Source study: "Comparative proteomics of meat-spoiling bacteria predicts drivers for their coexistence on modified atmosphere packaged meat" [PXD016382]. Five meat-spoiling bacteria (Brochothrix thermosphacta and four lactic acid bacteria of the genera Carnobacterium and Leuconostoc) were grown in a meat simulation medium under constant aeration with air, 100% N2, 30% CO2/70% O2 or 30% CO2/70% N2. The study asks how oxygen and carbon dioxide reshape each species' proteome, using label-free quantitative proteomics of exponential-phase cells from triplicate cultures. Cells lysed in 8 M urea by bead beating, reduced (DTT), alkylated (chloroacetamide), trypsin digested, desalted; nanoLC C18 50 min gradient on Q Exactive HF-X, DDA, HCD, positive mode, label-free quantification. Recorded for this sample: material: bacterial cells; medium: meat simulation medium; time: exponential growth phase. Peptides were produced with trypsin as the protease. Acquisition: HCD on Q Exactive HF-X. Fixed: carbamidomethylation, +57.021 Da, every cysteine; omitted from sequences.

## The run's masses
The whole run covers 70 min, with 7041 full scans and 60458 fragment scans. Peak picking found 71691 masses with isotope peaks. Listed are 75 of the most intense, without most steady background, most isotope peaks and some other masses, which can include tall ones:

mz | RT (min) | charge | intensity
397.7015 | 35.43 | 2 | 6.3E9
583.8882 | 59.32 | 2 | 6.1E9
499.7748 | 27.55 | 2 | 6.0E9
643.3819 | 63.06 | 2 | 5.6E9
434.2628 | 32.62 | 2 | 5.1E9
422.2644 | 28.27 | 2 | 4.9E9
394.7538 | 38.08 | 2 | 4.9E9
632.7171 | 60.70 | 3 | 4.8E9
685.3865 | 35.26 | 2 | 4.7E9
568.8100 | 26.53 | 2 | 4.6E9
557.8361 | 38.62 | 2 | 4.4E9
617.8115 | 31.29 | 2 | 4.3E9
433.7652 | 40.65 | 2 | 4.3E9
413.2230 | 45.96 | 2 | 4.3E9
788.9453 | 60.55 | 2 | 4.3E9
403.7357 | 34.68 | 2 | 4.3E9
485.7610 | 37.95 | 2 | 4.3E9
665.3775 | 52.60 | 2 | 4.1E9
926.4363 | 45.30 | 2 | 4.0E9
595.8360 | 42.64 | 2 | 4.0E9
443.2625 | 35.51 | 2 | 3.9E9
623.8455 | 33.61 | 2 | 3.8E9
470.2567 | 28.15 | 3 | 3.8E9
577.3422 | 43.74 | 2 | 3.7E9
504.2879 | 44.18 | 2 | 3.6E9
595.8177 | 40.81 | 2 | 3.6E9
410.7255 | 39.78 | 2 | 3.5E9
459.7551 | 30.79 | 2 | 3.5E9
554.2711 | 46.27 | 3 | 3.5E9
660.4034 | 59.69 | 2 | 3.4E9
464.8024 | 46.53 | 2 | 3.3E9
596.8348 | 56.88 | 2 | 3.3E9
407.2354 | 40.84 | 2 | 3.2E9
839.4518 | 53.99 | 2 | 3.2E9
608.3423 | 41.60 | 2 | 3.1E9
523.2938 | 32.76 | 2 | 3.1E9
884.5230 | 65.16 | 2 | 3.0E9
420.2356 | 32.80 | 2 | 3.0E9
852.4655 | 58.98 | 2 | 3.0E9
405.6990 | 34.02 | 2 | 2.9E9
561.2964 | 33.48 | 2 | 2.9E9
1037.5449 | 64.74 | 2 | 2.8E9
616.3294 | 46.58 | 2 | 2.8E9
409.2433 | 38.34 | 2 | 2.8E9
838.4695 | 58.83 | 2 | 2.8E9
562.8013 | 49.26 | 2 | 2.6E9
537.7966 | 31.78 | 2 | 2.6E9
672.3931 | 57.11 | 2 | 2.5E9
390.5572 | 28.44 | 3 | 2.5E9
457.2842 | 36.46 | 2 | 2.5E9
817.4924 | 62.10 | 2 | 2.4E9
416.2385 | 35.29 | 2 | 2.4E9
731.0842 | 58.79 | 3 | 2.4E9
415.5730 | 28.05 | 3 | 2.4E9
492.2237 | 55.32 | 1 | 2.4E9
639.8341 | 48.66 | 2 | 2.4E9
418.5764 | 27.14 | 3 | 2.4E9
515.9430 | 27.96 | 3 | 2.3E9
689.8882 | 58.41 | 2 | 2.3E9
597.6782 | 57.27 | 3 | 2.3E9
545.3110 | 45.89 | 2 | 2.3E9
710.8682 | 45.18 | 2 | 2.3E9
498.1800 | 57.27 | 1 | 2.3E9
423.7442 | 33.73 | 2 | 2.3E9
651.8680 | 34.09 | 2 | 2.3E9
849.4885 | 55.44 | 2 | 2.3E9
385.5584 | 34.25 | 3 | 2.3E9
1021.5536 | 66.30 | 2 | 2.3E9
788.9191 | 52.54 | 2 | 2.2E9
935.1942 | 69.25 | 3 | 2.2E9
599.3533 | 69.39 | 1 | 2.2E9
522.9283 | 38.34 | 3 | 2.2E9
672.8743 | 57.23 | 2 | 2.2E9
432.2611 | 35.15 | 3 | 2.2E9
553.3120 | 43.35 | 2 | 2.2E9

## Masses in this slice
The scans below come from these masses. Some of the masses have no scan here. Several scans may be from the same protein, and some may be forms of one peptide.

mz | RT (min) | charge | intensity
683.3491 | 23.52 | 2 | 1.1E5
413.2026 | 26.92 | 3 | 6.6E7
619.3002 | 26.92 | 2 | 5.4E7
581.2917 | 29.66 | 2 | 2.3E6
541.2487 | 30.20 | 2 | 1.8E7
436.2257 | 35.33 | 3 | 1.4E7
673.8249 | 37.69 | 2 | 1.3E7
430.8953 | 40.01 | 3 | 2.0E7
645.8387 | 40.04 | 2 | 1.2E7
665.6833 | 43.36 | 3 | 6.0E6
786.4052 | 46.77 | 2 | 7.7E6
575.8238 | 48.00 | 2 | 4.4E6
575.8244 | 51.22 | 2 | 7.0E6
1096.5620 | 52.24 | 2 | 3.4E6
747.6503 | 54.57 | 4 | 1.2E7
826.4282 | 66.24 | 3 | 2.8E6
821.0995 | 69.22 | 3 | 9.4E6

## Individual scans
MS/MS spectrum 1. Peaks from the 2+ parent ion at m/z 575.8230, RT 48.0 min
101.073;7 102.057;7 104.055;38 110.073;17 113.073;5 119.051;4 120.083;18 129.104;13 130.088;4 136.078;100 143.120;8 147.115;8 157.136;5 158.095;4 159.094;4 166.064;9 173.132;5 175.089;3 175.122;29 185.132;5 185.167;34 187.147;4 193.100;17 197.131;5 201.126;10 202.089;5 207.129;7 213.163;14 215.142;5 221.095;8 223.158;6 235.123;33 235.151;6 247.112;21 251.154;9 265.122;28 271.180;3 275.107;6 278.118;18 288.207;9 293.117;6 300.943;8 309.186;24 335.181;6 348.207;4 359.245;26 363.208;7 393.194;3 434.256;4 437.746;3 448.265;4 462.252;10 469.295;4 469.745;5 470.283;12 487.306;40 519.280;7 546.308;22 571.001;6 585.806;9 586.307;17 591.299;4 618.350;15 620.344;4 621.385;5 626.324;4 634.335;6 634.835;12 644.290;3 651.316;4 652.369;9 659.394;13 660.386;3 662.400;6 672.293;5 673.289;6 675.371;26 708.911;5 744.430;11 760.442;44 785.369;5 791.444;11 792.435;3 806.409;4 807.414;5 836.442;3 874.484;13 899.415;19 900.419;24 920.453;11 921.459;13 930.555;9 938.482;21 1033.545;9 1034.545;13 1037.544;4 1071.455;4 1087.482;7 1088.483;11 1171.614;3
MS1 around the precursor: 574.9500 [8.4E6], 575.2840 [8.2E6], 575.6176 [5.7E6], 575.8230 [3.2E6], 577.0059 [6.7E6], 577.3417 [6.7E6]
Ion assignments: 104.055 immonium M, 185.167 a2, 938.482 y8, 213.163 b2, 921.459 y8-NH3, 129.104 y1-H2O, 874.484 y8-CH4SO, 791.444 y7, 147.115 y1, 519.280 y9++, 102.057 immonium E, 335.181 y3, 662.400 y6, 469.745 y8++, 448.265 y4, 130.088 y1-NH3, 1037.544 y9, 437.746 y8-CH4SO++
Assignment: IVM(ox)ETLLGMK 95%
Looks chimeric with: EYYPHLNMGMQAIR, 3+, precursor 574.95. Ions: 175.122 y1, 288.207 y2, 293.117 b2, 359.245 y3, 487.306 y4, 618.350 y5, 675.371 y6, 806.409 y7, 920.453 y8, 1033.545 y9

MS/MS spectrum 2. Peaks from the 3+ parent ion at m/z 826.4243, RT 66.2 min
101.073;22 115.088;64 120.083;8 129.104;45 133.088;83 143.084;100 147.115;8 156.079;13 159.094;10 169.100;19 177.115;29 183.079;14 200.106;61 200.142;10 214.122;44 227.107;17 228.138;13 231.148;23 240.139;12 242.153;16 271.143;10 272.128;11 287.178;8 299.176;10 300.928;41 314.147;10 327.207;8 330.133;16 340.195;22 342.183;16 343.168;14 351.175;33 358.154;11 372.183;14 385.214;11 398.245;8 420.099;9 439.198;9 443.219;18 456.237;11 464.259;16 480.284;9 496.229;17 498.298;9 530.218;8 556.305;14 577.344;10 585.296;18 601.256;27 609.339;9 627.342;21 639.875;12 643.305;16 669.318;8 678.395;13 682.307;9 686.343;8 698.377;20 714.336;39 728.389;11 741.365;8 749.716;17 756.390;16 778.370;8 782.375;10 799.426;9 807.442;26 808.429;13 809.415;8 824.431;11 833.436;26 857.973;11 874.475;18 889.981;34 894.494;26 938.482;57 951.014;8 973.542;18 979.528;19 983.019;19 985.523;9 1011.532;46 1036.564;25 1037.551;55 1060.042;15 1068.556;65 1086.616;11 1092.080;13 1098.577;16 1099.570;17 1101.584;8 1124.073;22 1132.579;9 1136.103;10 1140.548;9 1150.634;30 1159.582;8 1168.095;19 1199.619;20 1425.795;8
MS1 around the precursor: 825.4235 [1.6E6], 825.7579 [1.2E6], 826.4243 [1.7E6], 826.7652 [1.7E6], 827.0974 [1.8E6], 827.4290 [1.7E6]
Relative to scan 1, this peptide measures about 1326.62 Da heavier. Recurring here: scan 1's y1, y8 and y9.
Ion assignments: 143.084 b2, 1068.556 y18++, 115.088 a2, 938.482 y8, 1037.551 y9, 1011.532 y17++, 129.104 y1-H2O, 214.122 b3, 889.981 y15++, 351.175 y3, 1150.634 y10, 807.442 y7, 833.436 y14++, 1124.073 y19-NH3++, 101.073 immonium Q, 979.528 y17-CH4SO++, 983.019 y16++, 1168.095 y20++, 496.229 b6-NH3, 464.259 y4, 342.183 b4, 1060.042 y18-NH3++, 372.183 internal IEE, 678.395 y6, 639.875 y11++, 824.431 y14-H2O++, 358.154 internal NGW, 271.143 internal AAQ, 577.344 y5, 159.094 immonium W, 1136.103 y20-CH4SO++, 682.307 b7-NH3, 439.198 b5-NH3, 1132.579 y19++, 147.115 y1, 1159.582 y20-NH3++, 287.178 y3-CH4SO
Assignment: AAAQNGWIEEEKIVMETLLGM(ox)K 90%

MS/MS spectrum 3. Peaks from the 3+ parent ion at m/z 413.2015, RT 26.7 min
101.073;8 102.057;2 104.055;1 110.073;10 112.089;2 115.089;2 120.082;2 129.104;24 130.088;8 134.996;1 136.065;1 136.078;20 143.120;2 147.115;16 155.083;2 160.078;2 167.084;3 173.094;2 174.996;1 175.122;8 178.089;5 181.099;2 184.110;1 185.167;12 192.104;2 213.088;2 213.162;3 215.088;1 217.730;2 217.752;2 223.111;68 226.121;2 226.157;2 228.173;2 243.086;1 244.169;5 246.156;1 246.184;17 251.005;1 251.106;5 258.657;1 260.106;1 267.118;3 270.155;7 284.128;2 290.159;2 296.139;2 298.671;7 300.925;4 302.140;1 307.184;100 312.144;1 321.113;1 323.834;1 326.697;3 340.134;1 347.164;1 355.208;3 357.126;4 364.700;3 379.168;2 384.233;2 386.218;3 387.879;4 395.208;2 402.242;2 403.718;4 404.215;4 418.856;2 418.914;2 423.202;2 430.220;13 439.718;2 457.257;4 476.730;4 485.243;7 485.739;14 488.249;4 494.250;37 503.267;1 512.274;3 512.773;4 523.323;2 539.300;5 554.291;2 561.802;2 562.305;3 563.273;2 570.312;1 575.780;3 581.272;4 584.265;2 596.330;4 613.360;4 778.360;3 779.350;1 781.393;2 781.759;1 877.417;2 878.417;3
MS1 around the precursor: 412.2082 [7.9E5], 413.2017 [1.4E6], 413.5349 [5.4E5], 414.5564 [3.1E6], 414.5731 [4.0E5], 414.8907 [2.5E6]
Ion assignments: 307.184 y5++, 223.111 a2, 494.250 y8++, 136.078 immonium Y, 485.739 y8-NH3++, 430.220 y7++, 175.122 y1, 101.073 immonium Q, 298.671 y5-NH3++, 485.243 y8-H2O++, 251.106 b2, 613.360 y5, 596.330 y5-NH3, 575.780 y9++, 364.700 y6++, 112.089 immonium R-NH3, 213.088 internal DP, 379.168 b3, 284.128 internal DPA, 104.055 immonium M, 258.657 y4++
Assignment: SYQMDPANRR 99%

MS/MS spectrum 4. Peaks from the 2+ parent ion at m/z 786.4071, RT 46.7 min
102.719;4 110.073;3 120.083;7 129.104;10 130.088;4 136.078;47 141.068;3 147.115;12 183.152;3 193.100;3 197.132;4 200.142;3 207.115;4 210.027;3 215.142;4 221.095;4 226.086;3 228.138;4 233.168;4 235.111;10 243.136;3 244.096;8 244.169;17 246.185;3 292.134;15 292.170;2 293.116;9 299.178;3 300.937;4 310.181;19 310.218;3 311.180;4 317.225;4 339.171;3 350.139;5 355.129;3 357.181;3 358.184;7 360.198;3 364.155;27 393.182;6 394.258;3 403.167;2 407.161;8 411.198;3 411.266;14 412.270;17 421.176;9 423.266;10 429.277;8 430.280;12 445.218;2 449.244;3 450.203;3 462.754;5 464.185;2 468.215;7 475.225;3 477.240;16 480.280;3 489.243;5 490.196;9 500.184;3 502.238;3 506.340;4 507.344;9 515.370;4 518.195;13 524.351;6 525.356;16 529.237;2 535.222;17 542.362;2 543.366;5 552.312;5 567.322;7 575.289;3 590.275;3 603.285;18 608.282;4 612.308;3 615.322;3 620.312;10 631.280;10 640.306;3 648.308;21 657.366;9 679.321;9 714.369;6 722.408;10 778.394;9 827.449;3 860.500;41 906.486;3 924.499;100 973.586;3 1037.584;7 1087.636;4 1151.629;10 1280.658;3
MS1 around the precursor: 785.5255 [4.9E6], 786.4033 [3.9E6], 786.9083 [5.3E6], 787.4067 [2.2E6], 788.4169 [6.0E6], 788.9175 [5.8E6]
Ion assignments: 924.499 y8, 136.078 immonium Y, 860.500 y8-CH4SO, 648.308 b6, 535.222 b5, 292.134 b3, 518.195 b5-NH3, 147.115 y1, 631.280 b6-NH3, 129.104 y1-H2O, 620.312 a6, 1151.629 y10, 679.321 internal PIM(ox)SYA, 421.176 b4, 407.161 internal YEN, 1037.584 y9, 567.322 y5, 358.184 internal PIM(ox), 393.182 a4, 350.139 internal GYE, 462.754 y8++, 608.282 internal PIM(ox)SY, 1087.636 y10-CH4SO, 317.225 y3, 130.088 y1-NH3, 246.185 y2, 973.586 y9-CH4SO, 357.181 internal ENI, 339.171 internal ENI-H2O, 906.486 y8-H2O, 827.449 y7, 403.167 b4-H2O, 445.218 internal PIM(ox)S, 464.185 internal GYEN
Assignment: AGYENIPIM(ox)SYAVK 99%

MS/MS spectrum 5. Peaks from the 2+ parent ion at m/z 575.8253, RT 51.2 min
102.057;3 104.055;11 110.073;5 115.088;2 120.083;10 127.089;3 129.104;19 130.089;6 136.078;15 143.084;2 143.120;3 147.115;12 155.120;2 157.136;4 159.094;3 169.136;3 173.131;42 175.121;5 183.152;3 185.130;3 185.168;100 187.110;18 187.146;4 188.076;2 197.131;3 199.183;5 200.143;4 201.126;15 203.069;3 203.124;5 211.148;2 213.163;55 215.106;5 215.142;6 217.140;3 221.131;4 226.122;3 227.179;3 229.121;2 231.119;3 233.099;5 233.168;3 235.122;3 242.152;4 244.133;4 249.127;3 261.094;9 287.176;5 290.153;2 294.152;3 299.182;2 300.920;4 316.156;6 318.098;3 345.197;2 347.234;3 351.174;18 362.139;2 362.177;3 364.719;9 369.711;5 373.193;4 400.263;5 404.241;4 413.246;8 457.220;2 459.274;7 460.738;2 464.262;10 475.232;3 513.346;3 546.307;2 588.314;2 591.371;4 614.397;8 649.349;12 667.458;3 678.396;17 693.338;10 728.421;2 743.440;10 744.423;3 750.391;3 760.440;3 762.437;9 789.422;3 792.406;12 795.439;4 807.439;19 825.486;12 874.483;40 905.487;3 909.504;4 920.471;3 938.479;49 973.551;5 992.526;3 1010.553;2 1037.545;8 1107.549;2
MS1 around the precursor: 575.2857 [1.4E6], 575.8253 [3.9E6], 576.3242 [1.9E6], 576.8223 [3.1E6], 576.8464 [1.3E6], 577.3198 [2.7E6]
The same precursor as scan 1, but 3 min later. A modification may sit on another residue here, which would move the fragments between the two sites. The peaks in common include scan 1's b2, y1, y8 and y9.
Ion assignments: 185.168 a2, 213.163 b2, 938.479 y8, 874.483 y8-CH4SO, 129.104 y1-H2O, 807.439 y7, 351.174 y3, 678.396 y6, 147.115 y1, 104.055 immonium M, 464.262 y4, 743.440 y7-CH4SO, 1037.545 y9, 614.397 y6-CH4SO, 130.089 y1-NH3, 973.551 y9-CH4SO, 400.263 y4-CH4SO, 287.176 y3-CH4SO, 789.422 y7-H2O, 294.152 y2, 920.471 y8-H2O, 102.057 immonium E, 513.346 y5-CH4SO, 475.232 internal METL, 460.738 y8-H2O++
Assignment: IVMETLLGM(ox)K 99%

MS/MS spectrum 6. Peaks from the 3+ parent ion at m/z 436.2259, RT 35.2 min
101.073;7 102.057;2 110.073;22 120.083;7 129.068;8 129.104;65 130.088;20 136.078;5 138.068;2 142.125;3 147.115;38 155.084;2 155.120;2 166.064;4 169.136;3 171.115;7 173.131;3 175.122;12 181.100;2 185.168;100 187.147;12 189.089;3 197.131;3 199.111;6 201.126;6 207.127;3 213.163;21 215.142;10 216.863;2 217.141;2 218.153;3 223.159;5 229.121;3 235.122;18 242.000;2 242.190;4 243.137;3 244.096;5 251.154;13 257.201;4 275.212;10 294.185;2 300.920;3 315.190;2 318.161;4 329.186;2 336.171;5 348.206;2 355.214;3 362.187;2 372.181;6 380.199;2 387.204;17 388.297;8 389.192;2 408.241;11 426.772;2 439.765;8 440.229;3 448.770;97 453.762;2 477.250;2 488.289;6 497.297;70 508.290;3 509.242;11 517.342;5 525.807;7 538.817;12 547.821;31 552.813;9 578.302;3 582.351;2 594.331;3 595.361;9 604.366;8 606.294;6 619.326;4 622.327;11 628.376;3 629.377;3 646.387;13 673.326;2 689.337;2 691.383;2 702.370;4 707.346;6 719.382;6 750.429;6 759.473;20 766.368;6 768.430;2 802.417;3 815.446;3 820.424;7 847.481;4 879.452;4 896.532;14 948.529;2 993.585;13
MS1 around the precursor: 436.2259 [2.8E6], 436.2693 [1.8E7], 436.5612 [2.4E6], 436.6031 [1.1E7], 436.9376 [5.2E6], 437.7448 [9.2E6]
Ion assignments: 129.104 y1-H2O, 147.115 y1, 110.073 immonium H, 130.088 y1-NH3, 129.068 b2, 101.073 a2, 201.126 y2-NH3, 766.368 y6, 136.078 immonium Y, 619.326 y5, 879.452 y7, 702.370 y6-CH4SO, 355.214 y3, 218.153 y2, 440.229 y7++
Assignment: AGADIIM(ox)TYHAK 90%
Looks chimeric with: VITPHLEEIKK, 3+, precursor 436.27. Ions: 213.163 b2, 275.212 y2, 388.297 y3, 517.342 y4, 646.387 y5, 759.473 y6, 896.532 y7, 993.585 y8

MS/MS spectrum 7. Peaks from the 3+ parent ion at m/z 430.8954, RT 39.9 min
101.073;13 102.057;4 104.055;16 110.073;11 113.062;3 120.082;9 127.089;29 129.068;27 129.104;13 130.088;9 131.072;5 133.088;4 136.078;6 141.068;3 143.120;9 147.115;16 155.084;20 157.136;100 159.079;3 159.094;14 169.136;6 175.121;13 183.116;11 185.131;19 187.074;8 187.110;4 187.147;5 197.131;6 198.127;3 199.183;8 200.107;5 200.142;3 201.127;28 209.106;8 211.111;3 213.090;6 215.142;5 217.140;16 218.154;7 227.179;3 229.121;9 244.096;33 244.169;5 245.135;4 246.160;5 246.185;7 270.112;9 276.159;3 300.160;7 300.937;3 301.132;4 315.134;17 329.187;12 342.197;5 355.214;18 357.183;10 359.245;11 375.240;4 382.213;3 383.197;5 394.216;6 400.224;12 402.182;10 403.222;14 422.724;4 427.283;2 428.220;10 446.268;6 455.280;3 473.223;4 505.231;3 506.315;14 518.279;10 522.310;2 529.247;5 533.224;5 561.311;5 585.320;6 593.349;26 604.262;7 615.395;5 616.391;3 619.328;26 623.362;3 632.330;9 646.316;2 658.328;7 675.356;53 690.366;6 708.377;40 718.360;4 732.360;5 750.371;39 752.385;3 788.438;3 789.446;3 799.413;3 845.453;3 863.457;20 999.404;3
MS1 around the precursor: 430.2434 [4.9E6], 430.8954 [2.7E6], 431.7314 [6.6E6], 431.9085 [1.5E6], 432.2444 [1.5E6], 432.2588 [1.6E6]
Relative to scan 6, this peptide measures about 15.99 Da lighter. Recurring here: scan 6's b2, y1, y2, y3 and y5. Shifted by that mass: scan 6's y6 to 750.371, y7 to 863.457.
Ion assignments: 750.371 y6, 244.096 internal GAD, 201.127 y2-NH3, 129.068 b2, 619.328 y5, 863.457 y7, 355.214 y3, 315.134 b4, 104.055 immonium M, 147.115 y1, 101.073 a2, 129.104 y1-H2O, 400.224 a5, 110.073 immonium H, 357.183 internal GADI, 402.182 internal TYH, 428.220 b5, 518.279 y4, 130.088 y1-NH3, 218.154 y2, 300.160 internal ADI, 136.078 immonium Y, 732.360 y6-H2O, 533.224 internal MTYH, 200.107 b3, 473.223 internal TYHA, 200.142 y2-H2O, 845.453 y7-H2O
Assignment: AGADIIMTYHAK 99%
Looks chimeric with: GPDSFLAR, 2+, precursor 431.73. Ions: 155.084 b2, 175.121 y1, 246.160 y2, 270.112 b3, 359.245 y3, 506.315 y4, 593.349 y5, 708.377 y6

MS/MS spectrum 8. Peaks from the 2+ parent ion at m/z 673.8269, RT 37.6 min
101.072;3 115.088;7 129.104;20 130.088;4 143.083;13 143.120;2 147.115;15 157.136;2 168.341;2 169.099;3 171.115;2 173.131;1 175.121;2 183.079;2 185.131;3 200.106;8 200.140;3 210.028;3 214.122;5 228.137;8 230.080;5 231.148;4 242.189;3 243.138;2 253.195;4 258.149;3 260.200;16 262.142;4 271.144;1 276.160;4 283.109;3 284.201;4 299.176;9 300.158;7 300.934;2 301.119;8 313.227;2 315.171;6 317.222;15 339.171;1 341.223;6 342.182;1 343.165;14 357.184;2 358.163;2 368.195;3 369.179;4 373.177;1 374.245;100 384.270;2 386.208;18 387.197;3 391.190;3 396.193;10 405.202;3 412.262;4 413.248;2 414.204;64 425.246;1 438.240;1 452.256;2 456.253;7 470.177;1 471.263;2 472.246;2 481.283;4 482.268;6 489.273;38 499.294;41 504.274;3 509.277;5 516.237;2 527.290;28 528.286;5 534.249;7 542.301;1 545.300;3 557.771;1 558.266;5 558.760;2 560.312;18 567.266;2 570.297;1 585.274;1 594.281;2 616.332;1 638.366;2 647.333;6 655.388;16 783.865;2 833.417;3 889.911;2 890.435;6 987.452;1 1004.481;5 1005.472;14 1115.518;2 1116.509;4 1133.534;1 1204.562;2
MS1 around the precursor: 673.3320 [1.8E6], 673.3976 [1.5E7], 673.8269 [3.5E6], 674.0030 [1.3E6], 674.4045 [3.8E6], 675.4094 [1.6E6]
Compared with scan 2, the neutral mass is about 1130.61 Da lighter. Shared peaks include that scan's b2, b3, b4 and y1. Shifted by that mass, divided by the ion's charge: that scan's y19++ to 567.266 (y9++ here).
Ion assignments: 129.104 y1-H2O, 147.115 y1, 1005.472 y8, 143.083 b2, 534.249 y4, 115.088 a2, 890.435 y7, 647.333 y5, 214.122 b3, 558.266 y9-H2O++, 276.160 y2, 130.088 y1-NH3, 1116.509 y9-NH3, 405.202 y3, 101.072 immonium Q, 387.197 y3-H2O, 833.417 y6, 258.149 y2-H2O, 1204.562 y10, 567.266 y9++, 516.237 y4-H2O, 558.760 y9-NH3++, 1115.518 y9-H2O, 342.182 b4, 1133.534 y9, 987.452 y8-H2O
Assignment: AAAQN(deam)GWIEEEK 90%

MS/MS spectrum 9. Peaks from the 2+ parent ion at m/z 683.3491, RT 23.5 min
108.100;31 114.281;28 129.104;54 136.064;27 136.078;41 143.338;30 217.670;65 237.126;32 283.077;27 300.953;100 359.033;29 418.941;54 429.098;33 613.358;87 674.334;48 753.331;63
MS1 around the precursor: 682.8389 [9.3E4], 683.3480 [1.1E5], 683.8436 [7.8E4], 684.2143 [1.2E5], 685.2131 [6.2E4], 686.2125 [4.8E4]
Ion assignments: 613.358 y5, 753.331 b6, 674.334 precursor-H2O++, 136.078 immonium Y
Assignment: KSYQMDPANRR 35%

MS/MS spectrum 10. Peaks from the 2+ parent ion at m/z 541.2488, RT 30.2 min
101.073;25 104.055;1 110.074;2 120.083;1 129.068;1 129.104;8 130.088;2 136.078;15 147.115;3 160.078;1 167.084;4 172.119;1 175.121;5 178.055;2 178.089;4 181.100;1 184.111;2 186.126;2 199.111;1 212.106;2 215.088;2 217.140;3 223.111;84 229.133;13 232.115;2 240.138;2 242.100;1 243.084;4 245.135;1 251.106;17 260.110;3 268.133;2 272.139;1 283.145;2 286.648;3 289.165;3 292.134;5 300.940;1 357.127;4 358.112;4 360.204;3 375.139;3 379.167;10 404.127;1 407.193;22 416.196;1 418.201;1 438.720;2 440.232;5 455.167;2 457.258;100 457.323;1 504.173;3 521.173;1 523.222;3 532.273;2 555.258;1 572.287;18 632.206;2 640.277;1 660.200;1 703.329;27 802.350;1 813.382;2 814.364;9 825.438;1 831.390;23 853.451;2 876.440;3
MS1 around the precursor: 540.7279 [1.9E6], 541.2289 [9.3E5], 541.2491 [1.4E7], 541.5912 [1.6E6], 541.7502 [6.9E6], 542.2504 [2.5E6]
Relative to scan 3, the neutral mass is about 156.10 Da lighter. The peaks in common include scan 3's b2, b3 and y1. Shifted by that mass, divided by the ion's charge: scan 3's y5 to 457.258 (y4 here), y5++ to 229.133 (y4++ here), y6++ to 286.648 (y5++ here), y8++ to 416.196 (y7++ here).
Ion assignments: 457.258 y4, 223.111 a2, 703.329 y6, 101.073 immonium Q, 831.390 y7, 407.193 y7-H2O++, 572.287 y5, 251.106 b2, 136.078 immonium Y, 229.133 y4++, 379.167 b3, 814.364 y7-NH3, 175.121 y1, 440.232 y4-NH3, 292.134 internal YQ, 360.204 y3, 289.165 y2, 260.110 internal QM, 375.139 internal QMD, 286.648 y5++, 813.382 y7-H2O, 232.115 internal QM-CO, 283.145 internal PAN, 104.055 immonium M, 416.196 y7++, 272.139 y2-NH3, 555.258 y5-NH3
Assignment: SYQMDPANR 99%

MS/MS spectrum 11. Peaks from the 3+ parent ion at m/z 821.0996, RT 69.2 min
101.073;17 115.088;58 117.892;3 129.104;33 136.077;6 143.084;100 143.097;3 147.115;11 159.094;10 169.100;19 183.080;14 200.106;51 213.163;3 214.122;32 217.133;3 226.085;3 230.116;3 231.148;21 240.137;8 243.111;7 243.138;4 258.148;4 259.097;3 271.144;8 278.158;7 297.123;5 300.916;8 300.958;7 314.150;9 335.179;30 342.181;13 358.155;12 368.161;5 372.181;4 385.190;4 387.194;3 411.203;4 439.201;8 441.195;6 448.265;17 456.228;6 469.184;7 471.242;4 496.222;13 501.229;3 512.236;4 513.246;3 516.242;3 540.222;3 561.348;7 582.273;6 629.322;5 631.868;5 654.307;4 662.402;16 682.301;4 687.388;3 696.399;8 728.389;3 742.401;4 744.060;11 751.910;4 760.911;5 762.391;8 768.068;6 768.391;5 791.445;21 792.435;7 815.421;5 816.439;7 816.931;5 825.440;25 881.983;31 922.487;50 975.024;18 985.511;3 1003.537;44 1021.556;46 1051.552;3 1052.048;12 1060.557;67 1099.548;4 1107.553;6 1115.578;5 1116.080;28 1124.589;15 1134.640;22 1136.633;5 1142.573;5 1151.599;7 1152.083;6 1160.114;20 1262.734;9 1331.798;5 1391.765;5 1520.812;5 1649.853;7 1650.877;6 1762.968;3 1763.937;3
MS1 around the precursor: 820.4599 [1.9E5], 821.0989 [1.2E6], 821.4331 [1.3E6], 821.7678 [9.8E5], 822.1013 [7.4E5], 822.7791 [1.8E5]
Relative to scan 2, the neutral mass is about 15.97 Da lighter. The peaks in common include scan 2's b2, b3, b4 and y1. Moved by the same mass, divided by the ion's charge: that scan's y8 to 922.487, y9 to 1021.556, y10 to 1134.640, y14++ to 825.440, y15++ to 881.983.
Ion assignments: 143.084 b2, 1060.557 y18++, 115.088 a2, 200.106 internal AQ, 922.487 y8, 1021.556 y9, 1003.537 y17++, 129.104 y1-H2O, 214.122 b3, 881.983 y15++, 335.179 y3, 1116.080 y19-NH3++, 825.440 y14++, 1134.640 y10, 791.445 y7, 1160.114 y20++, 975.024 y16++, 101.073 immonium Q, 448.265 y4, 662.402 y6, 1124.589 y19++, 496.222 b6-NH3, 342.181 b4, 358.155 internal NGW, 1052.048 y18-NH3++, 147.115 y1, 159.094 immonium W, 314.150 internal AQN, 1262.734 y11, 240.137 internal EK-H2O, 439.201 b5-NH3, 271.144 internal AAQ, 696.399 y12++, 243.111 internal QN, 561.348 y5, 816.439 y14-H2O++, 1649.853 y14, 278.158 y2, 1151.599 y20-NH3++, 456.228 b5, 1520.812 y13, 816.931 y14-NH3++, 815.421 precursor-NH3+++, 1391.765 y12, 760.911 y13++, 1115.578 y19-H2O++, 631.868 y11++, 682.301 b7-NH3, 258.148 internal EK, 471.242 internal NGWI, 751.910 y13-H2O++, 243.138 internal IE, 372.181 internal IEE, 385.190 internal AAQN, 1762.968 y15, 501.229 internal IEEE, 687.388 y12-H2O++, 1051.552 y18-H2O++, 213.163 internal IV, 387.194 internal EEK, 259.097 internal EE, 513.246 b6
Assignment: AAAQNGWIEEEKIVMETLLGMK 99%

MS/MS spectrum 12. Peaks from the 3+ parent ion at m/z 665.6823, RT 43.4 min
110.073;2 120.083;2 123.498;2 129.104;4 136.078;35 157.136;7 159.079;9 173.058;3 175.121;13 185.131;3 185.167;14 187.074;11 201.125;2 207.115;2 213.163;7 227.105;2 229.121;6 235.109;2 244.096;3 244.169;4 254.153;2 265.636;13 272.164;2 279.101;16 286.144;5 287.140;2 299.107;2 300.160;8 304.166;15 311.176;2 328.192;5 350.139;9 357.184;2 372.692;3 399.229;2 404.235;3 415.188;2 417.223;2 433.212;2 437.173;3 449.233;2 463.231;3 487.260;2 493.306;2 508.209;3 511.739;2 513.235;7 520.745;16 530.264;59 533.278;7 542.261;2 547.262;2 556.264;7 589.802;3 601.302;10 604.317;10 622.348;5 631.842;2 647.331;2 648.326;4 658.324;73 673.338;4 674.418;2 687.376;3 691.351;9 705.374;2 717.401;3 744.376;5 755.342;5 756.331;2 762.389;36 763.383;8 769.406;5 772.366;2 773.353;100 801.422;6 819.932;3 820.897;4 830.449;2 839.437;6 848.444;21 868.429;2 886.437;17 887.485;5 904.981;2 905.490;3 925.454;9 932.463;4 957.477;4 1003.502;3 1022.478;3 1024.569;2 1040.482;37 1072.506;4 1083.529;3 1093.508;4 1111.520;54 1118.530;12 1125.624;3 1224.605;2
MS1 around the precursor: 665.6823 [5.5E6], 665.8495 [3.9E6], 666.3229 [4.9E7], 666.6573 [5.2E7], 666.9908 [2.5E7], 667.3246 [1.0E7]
Ion assignments: 848.444 y16++, 175.121 y1, 187.074 b2, 604.317 y5, 159.079 a2, 300.160 b3, 839.437 y16-H2O++, 769.406 y14++, 819.932 y15++, 905.490 y17++ isotope, 1125.624 y10, 717.401 y6, 1024.569 y9, 120.083 immonium F, 357.184 b4, 904.981 y17++, 631.842 y11++, 110.073 immonium H, 705.374 y12++, 272.164 a3
Assignment: DAIGTGAFHTHGIIQEATR 90%
Looks chimeric with: KGFAEASAYDAIDGAPEER, 3+, precursor 666.32. Ions: 304.166 y2, 404.235 b4, 433.212 y3, 530.264 y4, 533.278 b5, 601.302 y5, 658.324 y6, 691.351 b7, 762.389 b8, 773.353 y7, 886.437 y8, 925.454 b9, 957.477 y9, 1040.482 b10, 1072.506 y10, 1111.520 b11, 1224.605 b12

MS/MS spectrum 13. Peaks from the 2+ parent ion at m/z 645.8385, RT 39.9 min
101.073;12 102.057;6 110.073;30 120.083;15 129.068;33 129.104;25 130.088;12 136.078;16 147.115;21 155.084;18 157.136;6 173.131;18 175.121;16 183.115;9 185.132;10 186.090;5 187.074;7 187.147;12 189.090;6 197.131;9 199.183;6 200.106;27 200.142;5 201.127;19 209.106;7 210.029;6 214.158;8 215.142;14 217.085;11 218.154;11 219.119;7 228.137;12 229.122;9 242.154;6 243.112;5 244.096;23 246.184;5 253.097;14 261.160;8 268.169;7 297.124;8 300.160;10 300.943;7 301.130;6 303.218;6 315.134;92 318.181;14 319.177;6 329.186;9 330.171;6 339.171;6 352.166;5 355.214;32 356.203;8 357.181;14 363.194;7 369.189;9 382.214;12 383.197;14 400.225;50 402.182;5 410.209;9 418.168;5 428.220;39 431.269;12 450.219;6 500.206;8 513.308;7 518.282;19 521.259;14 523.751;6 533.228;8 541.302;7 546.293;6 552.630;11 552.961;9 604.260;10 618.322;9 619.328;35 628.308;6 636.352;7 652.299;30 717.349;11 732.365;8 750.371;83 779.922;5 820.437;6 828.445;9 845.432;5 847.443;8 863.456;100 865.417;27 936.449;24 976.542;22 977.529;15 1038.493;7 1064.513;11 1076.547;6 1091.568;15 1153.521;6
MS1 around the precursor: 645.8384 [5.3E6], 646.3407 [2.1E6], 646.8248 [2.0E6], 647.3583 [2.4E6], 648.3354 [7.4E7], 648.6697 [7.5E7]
Same neutral mass as scan 7, in a different charge state and at about the same time. Recurring here: scan 7's b5, y1, y2, y3, y4, y5, y6 and y7.
Ion assignments: 863.456 y7, 315.134 b4, 750.371 y6, 400.225 a5, 428.220 b5, 619.328 y5, 129.068 b2, 355.214 y3, 110.073 immonium H, 200.106 b3, 129.104 y1-H2O, 244.096 internal GAD, 976.542 y8, 147.115 y1, 518.282 y4, 201.127 y2-NH3, 136.078 immonium Y, 1091.568 y9, 357.181 internal GADI, 101.073 a2, 130.088 y1-NH3, 218.154 y2, 300.160 internal ADI, 410.209 b5-H2O, 229.122 internal DI, 297.124 b4-H2O, 533.228 internal MTYH, 732.365 y6-H2O, 209.106 internal HA, 513.308 a6, 187.074 internal AD, 541.302 b6, 546.293 y9++, 200.142 y2-H2O, 402.182 internal TYH
Assignment: AGADIIMTYHAK 99%
Looks chimeric with: LNQANVMAMSGR, 2+, precursor 646.32. Ions: 175.121 y1, 228.137 b2, 319.177 y3, 450.219 y4, 521.259 y5, 652.299 y6, 865.417 y8, 936.449 y9, 1064.513 y10

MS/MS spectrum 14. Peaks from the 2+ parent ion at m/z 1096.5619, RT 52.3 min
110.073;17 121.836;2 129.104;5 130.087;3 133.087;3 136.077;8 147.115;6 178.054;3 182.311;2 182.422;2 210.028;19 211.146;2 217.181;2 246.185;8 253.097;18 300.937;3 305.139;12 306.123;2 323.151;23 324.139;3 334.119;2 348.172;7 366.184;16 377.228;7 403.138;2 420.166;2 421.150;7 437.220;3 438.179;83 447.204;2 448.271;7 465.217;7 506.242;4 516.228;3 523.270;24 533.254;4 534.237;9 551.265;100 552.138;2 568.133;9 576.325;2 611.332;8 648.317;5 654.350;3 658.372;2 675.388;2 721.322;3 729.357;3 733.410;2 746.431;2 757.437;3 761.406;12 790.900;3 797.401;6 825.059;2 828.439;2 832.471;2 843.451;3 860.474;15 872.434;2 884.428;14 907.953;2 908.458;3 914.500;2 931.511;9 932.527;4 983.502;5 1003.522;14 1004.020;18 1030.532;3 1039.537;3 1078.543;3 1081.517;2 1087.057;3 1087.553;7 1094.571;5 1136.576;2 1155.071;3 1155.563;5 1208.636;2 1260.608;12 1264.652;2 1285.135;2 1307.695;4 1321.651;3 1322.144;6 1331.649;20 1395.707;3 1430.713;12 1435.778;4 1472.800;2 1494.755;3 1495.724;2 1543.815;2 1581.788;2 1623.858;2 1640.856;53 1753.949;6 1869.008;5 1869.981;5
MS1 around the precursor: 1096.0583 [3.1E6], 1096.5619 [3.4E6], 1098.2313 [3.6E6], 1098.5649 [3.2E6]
Ion assignments: 551.265 b5, 438.179 b4, 1640.856 y15, 523.270 a5, 323.151 b3, 1331.649 y12, 1004.020 y18++ isotope, 253.097 internal HD, 110.073 immonium H, 366.184 internal HDL, 860.474 b8, 884.428 y8, 1003.522 y18++, 761.406 b7, 1430.713 y13, 305.139 b3-H2O, 1260.608 y11, 931.511 b9, 534.237 b5-NH3, 611.332 y5, 246.185 y2, 136.077 immonium Y, 1087.553 precursor-NH3++, 421.150 b4-NH3, 377.228 y3, 1753.949 y16, 147.115 y1, 797.401 y7, 648.317 b6, 983.502 y9, 129.104 y1-H2O, 1094.571 b10, 533.254 b5-H2O, 1307.695 b12, 130.087 y1-NH3, 908.458 b17++ isotope, 437.220 internal AHDL, 1087.057 precursor-H2O++, 790.900 b15++, 654.350 b12++, 843.451 b8-NH3, 1030.532 y19-NH3++, 1543.815 y14, 733.410 a7, 872.434 b16++, 420.166 b4-H2O, 306.123 b3-NH3, 211.146 internal LP, 907.953 b17++
Assignment: NAHDLPIVAYNVSGEYAMVK picked at isotope +1 99%

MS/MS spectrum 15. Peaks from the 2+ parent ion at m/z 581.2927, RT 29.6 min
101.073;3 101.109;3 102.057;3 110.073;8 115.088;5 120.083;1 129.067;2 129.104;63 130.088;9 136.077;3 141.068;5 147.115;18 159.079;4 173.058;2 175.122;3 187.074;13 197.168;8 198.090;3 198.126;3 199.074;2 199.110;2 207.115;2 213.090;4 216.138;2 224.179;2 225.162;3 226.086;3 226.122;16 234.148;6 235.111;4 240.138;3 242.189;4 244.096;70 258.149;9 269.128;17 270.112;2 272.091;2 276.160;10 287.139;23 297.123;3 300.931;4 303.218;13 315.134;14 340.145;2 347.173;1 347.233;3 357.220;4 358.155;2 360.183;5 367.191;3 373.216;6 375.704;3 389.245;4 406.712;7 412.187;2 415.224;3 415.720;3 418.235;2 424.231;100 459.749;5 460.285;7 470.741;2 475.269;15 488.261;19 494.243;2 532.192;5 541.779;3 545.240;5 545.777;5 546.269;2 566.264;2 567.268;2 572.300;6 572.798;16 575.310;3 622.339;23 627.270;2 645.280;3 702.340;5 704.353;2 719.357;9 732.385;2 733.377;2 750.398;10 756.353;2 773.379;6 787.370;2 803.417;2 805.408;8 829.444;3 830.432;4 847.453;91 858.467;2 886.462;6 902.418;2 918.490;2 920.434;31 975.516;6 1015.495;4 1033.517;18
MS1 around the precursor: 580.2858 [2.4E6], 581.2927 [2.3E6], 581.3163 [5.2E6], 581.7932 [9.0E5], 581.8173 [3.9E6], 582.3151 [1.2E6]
Ion assignments: 424.231 y7++, 847.453 y7, 244.096 b3, 129.104 y1-H2O, 287.139 a4, 622.339 y5, 488.261 y9++, 147.115 y1, 226.122 internal PQ, 475.269 y4, 315.134 b4, 187.074 b2, 303.218 y2, 750.398 y6, 130.088 y1-NH3, 975.516 y9, 545.777 y10++, 459.749 y8++, 545.240 internal PQFGD, 830.432 y7-NH3, 159.079 a2, 297.123 b4-H2O, 101.109 immonium K, 226.086 b3-H2O, 367.191 y6-NH3++, 415.720 y7-NH3++, 101.073 immonium Q, 415.224 y7-H2O++, 375.704 y6++, 198.126 internal PQ-CO, 829.444 y7-H2O, 173.058 internal DG, 733.377 y6-NH3, 129.067 internal GA, 918.490 y8, 412.187 b5, 732.385 y6-H2O, 120.083 immonium F
Assignment: ADGAPQFGDRK 99%

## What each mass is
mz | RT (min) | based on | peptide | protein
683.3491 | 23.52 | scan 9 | KSYQMDPANRR (only a guess) | hemB, if the peptide is right
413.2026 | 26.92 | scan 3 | SYQMDPANRR | hemB
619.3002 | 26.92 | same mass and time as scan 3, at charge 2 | SYQMDPANRR | hemB
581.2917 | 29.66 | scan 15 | ADGAPQFGDRK | hemB
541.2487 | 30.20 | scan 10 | SYQMDPANR | hemB
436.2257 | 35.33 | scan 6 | AGADIIM(ox)TYHAK | hemB
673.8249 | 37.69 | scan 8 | AAAQN(deam)GWIEEEK | hemB
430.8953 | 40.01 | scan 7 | AGADIIMTYHAK | hemB
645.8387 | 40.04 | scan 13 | AGADIIMTYHAK | hemB
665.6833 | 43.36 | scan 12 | DAIGTGAFHTHGIIQEATR | hemB
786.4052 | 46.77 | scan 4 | AGYENIPIM(ox)SYAVK | hemB
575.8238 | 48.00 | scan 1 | IVM(ox)ETLLGMK | hemB
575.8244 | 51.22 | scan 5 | IVMETLLGM(ox)K | hemB
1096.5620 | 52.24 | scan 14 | NAHDLPIVAYNVSGEYAMVK picked at isotope +1 | hemB
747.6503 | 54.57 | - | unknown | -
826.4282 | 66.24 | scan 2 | AAAQNGWIEEEKIVMETLLGM(ox)K | hemB
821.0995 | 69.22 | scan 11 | AAAQNGWIEEEKIVMETLLGMK | hemB

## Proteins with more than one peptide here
- Scans 1, 2, 3, 4, 5, 6, 7, 8, 10, 11, 12, 13, 14 and 15: 10 peptides of Delta-aminolevulinic acid dehydratase (hemB, A0A291KIZ4). These scans cover residues 91-109, 187-200, 213-233, 267-308 and 310-321 of its 330 residues. Scan 9 may belong here too.